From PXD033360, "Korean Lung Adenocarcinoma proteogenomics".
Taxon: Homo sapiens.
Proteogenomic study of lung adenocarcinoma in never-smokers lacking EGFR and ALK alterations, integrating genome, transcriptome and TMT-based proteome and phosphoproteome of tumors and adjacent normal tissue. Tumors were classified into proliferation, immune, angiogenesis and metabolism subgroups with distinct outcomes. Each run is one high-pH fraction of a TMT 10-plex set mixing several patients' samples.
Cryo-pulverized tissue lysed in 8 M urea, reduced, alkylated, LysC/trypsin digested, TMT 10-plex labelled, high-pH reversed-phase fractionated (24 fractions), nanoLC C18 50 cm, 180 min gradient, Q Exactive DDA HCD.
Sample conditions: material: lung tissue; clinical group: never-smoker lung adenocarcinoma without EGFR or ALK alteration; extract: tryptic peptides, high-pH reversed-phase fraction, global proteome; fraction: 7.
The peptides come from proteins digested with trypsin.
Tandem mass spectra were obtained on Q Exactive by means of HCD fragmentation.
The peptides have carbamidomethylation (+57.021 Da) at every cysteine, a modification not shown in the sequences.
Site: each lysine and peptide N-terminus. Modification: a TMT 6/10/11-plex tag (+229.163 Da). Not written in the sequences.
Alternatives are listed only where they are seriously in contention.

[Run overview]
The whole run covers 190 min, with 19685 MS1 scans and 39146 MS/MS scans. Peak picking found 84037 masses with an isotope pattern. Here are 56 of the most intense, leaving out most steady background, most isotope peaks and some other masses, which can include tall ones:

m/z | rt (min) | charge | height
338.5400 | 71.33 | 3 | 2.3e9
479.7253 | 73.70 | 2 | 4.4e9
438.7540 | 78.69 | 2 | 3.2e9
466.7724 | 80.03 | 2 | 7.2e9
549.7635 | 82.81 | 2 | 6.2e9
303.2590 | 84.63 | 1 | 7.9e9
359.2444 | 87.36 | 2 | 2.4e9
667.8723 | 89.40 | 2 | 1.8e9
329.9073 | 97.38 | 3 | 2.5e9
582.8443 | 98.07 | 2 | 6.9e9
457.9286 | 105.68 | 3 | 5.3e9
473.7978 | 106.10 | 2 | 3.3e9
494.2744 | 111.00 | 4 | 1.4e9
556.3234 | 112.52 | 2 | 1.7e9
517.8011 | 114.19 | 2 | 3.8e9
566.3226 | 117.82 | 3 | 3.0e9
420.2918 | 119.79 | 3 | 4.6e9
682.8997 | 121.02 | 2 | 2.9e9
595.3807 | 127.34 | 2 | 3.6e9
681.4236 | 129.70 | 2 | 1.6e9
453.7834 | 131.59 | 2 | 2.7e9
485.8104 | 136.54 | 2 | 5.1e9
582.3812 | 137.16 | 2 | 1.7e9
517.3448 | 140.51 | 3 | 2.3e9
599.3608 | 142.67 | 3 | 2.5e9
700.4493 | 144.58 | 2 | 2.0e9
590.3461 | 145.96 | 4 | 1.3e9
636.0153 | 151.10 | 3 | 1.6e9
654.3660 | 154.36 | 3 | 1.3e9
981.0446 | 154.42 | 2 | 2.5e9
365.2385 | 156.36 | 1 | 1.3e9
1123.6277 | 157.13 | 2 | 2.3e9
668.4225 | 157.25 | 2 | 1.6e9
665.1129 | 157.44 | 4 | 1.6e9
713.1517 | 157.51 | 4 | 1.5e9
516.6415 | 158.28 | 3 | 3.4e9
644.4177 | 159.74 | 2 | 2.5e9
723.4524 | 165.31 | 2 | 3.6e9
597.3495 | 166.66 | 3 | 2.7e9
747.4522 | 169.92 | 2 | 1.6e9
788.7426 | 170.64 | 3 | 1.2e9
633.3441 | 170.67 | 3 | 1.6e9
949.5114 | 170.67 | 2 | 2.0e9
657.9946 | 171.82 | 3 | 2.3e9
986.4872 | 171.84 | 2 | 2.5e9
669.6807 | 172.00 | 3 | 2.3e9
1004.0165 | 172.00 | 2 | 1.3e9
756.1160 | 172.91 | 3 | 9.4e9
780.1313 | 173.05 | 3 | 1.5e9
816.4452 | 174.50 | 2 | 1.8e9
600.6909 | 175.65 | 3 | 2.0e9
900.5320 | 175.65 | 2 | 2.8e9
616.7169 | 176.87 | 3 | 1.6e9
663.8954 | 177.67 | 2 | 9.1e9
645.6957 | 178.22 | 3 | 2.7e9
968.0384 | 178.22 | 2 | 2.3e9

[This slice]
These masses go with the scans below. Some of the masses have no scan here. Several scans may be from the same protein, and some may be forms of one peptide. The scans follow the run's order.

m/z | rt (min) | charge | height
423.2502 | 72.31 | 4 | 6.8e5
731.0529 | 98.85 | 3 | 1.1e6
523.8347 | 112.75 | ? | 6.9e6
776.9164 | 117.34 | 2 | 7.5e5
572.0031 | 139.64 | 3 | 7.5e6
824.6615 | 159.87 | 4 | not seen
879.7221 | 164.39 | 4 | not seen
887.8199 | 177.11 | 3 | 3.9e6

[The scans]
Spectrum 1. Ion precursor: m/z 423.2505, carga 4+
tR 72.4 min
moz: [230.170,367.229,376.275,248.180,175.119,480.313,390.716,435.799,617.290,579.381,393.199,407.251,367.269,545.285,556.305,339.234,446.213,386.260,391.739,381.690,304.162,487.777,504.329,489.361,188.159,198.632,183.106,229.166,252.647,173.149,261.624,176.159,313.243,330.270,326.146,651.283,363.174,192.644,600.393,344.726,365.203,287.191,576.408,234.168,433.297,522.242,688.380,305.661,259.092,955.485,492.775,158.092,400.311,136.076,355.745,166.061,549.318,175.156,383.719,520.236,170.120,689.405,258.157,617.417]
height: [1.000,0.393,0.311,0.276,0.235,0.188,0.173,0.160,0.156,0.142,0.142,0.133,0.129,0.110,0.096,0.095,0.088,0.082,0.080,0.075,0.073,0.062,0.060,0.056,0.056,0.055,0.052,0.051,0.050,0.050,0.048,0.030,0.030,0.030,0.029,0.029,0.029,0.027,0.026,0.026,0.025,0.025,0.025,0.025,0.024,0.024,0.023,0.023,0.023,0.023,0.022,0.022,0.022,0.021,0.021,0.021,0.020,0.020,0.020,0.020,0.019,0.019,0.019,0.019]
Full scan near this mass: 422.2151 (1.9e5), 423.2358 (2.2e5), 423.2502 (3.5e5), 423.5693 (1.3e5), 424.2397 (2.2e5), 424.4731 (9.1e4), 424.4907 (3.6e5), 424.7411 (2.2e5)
Sequence: HLVHKPSEER
Chance of being right: 0.99
Source protein: Ribonucleoside-diphosphate reductase subunit M2 (RRM2, P31350)
Assignments: {"intact tag": 230.170, "b1": 367.229, "y1": 175.119, "b2": 480.313, "y5": 617.290, "b3": 579.381, "y7²⁺": 556.305, "a1": 339.234, "y2": 304.162, "y6²⁺": 487.777, "y1-NH3": 158.092, "y4": 520.236}

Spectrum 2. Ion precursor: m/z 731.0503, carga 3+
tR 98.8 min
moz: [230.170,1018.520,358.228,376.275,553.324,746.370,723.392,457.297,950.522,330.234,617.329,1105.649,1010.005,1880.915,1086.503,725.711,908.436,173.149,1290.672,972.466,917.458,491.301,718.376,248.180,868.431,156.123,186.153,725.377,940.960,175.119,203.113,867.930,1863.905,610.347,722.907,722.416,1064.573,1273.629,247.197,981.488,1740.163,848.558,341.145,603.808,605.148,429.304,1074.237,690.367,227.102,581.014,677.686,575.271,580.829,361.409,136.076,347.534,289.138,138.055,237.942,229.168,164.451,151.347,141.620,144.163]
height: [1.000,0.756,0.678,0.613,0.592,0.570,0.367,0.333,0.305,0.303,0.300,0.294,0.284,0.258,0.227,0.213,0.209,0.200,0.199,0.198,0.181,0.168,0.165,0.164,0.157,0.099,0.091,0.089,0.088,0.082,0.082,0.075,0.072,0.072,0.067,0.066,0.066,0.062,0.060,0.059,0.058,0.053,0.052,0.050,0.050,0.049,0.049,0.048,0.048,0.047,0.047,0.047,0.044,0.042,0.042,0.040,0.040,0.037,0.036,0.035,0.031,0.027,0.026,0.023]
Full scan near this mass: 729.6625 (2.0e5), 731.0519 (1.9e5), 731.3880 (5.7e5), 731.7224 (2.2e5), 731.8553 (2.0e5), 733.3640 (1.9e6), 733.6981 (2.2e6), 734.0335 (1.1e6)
Sequence: QVCEPENPCKDK
Chance of being right: 0.99
Source protein: Thrombospondin-2 (THBS2, P35442)
Assignments: {"intact tag": 230.170, "b1": 358.228, "y1": 376.275, "y5²⁺": 553.324, "b4": 746.370, "y8²⁺": 723.392, "b2": 457.297, "a1": 330.234, "b3": 617.329, "y5": 1105.649, "b7": 1086.503, "precursor-NH3³⁺ 13C": 725.711, "b11²⁺": 908.436, "b6": 972.466, "y11²⁺": 917.458, "y2": 491.301, "a4": 718.376, "precursor-NH3³⁺": 725.377, "y10²⁺": 867.930, "y6²⁺": 610.347, "y3": 848.558, "internal PEN": 341.145, "a2": 429.304, "internal EP": 227.102}

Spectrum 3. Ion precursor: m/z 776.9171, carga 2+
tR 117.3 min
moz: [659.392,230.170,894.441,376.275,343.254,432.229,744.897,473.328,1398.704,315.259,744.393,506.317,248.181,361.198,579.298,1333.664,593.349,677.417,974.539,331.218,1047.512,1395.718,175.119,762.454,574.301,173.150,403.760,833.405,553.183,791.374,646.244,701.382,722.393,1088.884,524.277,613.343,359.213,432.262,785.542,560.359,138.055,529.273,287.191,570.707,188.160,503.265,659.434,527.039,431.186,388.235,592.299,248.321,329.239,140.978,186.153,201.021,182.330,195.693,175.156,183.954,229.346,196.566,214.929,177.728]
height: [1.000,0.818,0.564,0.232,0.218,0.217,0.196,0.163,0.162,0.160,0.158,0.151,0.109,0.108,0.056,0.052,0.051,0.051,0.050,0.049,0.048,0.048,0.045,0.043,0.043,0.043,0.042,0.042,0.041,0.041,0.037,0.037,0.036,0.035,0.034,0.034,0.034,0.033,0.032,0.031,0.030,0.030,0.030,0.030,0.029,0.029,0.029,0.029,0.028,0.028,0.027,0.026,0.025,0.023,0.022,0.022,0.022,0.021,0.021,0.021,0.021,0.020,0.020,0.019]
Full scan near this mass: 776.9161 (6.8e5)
Sequence: LYSEGDPGEK
Chance of being right: 0.65
Lower-ranked matches: something unlisted (prob. 0.35)
Source protein: Nucleus accumbens-associated protein 2 (NACC2, Q96BF6), if the peptide is right
Assignments: {"y4": 659.392, "intact tag": 230.170, "b6": 894.441, "y1": 376.275, "b1": 343.254, "a1": 315.259, "b2": 506.317, "b3": 593.349, "y8": 1047.512, "b4": 722.393}

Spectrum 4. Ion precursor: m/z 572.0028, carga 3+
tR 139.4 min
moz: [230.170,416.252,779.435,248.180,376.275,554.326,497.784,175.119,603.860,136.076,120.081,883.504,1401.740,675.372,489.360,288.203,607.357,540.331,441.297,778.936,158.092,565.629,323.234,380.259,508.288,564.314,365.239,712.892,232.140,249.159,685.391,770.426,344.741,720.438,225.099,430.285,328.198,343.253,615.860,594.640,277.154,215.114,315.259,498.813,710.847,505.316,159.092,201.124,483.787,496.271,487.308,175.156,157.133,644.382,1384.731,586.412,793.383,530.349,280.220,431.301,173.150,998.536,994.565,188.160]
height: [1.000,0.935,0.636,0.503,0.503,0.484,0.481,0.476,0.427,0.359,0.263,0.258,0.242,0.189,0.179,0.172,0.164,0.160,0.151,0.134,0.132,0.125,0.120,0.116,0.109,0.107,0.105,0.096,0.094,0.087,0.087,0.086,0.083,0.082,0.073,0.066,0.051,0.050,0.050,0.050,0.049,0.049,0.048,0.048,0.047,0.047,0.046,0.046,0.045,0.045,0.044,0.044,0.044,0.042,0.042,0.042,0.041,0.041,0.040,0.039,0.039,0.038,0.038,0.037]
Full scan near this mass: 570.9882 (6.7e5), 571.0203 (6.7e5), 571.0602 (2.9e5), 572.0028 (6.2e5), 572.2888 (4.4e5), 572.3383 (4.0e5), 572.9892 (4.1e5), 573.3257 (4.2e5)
Sequence: KEDYIVYLGR
Chance of being right: 0.99
Source protein: Urokinase-type plasminogen activator (PLAU, P00749)
Assignments: {"intact tag": 230.170, "b3²⁺": 416.252, "b5²⁺": 554.326, "b4²⁺": 497.784, "y1": 175.119, "b6²⁺": 603.860, "imm Y": 136.076, "y7": 883.504, "y5": 607.357, "y1-NH3": 158.092, "y4": 508.288, "y2": 232.140, "internal YI-CO": 249.159, "b7²⁺": 685.391, "y6": 720.438, "y3-NH3": 328.198, "internal YI": 277.154, "y2-NH3": 215.114, "y8": 998.536, "b4": 994.565}

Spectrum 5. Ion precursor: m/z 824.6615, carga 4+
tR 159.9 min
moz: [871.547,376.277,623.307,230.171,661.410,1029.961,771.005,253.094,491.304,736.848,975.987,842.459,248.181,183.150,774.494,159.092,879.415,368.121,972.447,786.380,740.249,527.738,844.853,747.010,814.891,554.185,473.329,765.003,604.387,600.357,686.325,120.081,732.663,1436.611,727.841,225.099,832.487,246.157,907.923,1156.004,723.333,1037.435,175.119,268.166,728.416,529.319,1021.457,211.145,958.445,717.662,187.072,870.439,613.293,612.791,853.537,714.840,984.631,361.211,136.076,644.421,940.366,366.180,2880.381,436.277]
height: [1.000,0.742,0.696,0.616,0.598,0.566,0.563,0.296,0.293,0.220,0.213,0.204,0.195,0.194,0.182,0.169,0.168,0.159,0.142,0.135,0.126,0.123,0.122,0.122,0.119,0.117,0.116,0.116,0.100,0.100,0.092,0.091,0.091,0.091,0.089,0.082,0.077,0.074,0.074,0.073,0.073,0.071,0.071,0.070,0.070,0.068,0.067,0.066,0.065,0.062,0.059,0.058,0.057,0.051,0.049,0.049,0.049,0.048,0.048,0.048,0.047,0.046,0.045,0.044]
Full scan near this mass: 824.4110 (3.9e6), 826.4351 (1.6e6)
Sequence: MFDCRDVAFTVGEGEDHDIPIGIDK isolated at M+1
Chance of being right: 0.99
Source protein: Peptidyl-prolyl cis-trans isomerase FKBP5 (FKBP5, Q13451)
Assignments: {"y6": 871.547, "y1": 376.277, "b3": 623.307, "intact tag": 230.171, "y4": 661.410, "b16²⁺": 1029.961, "b18³⁺": 771.005, "internal DH": 253.094, "y2": 491.304, "b10²⁺": 736.848, "internal IP-CO": 183.150, "y5": 774.494, "b13²⁺": 879.415, "internal DHD": 368.121, "b15²⁺": 972.447, "b11²⁺": 786.380, "b6²⁺": 527.738, "b12²⁺": 814.891, "y3": 604.387, "b9²⁺": 686.325, "imm F": 120.081, "b17³⁺": 732.663, "b10-H2O²⁺": 727.841, "internal DH-CO": 225.099, "y2²⁺": 246.157, "b14²⁺": 907.923, "b18²⁺": 1156.004, "b6-NH3": 1037.435, "internal PIG": 268.166, "internal IP": 211.145, "internal GE": 187.072, "b8²⁺ 13C": 613.293, "b8²⁺": 612.791, "y6-H2O": 853.537, "y7": 984.631, "b1": 361.211, "internal HDI": 366.180, "y6²⁺": 436.277}

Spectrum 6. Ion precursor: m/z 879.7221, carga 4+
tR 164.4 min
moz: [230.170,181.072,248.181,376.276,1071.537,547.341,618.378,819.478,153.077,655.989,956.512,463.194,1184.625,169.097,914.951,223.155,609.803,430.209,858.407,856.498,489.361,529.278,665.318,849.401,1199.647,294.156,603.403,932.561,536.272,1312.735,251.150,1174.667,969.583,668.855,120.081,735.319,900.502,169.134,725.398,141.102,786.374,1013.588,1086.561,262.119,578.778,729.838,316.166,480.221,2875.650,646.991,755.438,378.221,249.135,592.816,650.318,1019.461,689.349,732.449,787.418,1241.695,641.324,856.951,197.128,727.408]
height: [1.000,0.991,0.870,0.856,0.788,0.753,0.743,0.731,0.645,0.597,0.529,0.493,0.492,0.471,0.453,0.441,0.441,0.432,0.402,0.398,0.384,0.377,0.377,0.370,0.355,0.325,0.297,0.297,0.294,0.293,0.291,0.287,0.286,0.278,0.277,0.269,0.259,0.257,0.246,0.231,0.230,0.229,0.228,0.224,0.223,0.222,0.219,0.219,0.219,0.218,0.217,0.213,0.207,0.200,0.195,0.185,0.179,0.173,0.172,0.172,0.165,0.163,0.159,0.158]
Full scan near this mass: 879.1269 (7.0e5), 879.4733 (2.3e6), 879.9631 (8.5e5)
Sequence: SCEELGNM(+15.99)VQELSGLHVLVNQLSENLK isolated at M+1
Chance of being right: 0.85
Lower-ranked matches: something unlisted (prob. 0.15)
Source protein: Thrombospondin-2 (THBS2, P35442)
Assignments: {"intact tag": 230.170, "y1": 376.276, "y5": 819.478, "y2": 489.361, "y3": 603.403, "y6": 932.561, "y8": 1174.667, "b4": 735.319, "b7": 1019.461, "y4": 732.449}

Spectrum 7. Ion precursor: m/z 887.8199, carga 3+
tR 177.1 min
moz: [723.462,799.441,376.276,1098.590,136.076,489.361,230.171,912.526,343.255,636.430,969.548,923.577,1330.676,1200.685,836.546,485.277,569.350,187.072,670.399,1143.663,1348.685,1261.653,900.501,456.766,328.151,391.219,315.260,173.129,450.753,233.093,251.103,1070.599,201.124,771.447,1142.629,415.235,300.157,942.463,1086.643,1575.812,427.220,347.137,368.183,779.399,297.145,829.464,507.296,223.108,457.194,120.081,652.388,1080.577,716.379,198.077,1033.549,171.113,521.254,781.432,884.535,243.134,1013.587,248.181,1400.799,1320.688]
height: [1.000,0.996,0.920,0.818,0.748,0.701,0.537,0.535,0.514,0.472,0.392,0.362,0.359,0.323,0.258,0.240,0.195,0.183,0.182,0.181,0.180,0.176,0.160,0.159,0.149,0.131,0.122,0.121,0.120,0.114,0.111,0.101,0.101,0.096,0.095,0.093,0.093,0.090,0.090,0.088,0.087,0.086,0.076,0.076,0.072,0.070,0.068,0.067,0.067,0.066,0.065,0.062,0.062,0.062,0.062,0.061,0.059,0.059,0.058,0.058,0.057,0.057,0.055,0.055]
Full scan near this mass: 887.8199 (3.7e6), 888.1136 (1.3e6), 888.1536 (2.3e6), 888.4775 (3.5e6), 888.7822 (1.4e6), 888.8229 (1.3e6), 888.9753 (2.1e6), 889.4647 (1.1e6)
Sequence: LPETELGEYSLGGYSISFLK
Chance of being right: 0.99
Source protein: Ubiquitin-like protein 7 (UBL7, Q96S82)
Assignments: {"y4": 723.462, "b5": 799.441, "y1": 376.276, "b8": 1098.590, "imm Y": 136.076, "y2": 489.361, "intact tag": 230.171, "b6": 912.526, "b1": 343.255, "y3": 636.430, "b7": 969.548, "y6": 923.577, "b10-H2O": 1330.676, "y9": 1200.685, "y5": 836.546, "b3": 569.350, "internal GE": 187.072, "b4": 670.399, "y8": 1143.663, "b10": 1348.685, "b9": 1261.653, "internal PET": 328.151, "a1": 315.260, "internal SL-CO": 173.129, "internal YS-H2O": 233.093, "internal YS": 251.103, "a8": 1070.599, "internal SL": 201.124, "a5": 771.447, "internal ELG": 300.157, "y7": 1086.643, "b13": 1575.812, "internal YS-CO": 223.108, "internal PETE": 457.194, "imm F": 120.081, "b4-H2O": 652.388, "b8-H2O": 1080.577, "internal LG": 171.113, "b5-H2O": 781.432, "a6": 884.535, "internal EL": 243.134, "y11": 1400.799, "a10": 1320.688}

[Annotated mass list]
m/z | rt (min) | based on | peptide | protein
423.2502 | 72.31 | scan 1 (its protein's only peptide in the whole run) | HLVHKPSEER | RRM2 (rests on one peptide)
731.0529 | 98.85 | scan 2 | QVCEPENPCKDK | THBS2
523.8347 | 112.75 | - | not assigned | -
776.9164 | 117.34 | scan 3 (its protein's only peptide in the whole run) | LYSEGDPGEK (uncertain) | NACC2, if the peptide is right (rests on one peptide)
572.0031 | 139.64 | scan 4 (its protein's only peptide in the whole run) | KEDYIVYLGR | PLAU (rests on one peptide)
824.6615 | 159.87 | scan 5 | MFDCRDVAFTVGEGEDHDIPIGIDK isolated at M+1 | FKBP5
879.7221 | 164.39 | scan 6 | SCEELGNM(+15.99)VQELSGLHVLVNQLSENLK isolated at M+1 | THBS2
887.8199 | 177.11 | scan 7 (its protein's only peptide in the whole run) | LPETELGEYSLGGYSISFLK | UBL7 (rests on one peptide)

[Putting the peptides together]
- Scans 2 and 6: 2 peptides of Thrombospondin-2 (THBS2, P35442). These scans cover residues 269-295 and 644-655 of its 1172 residues.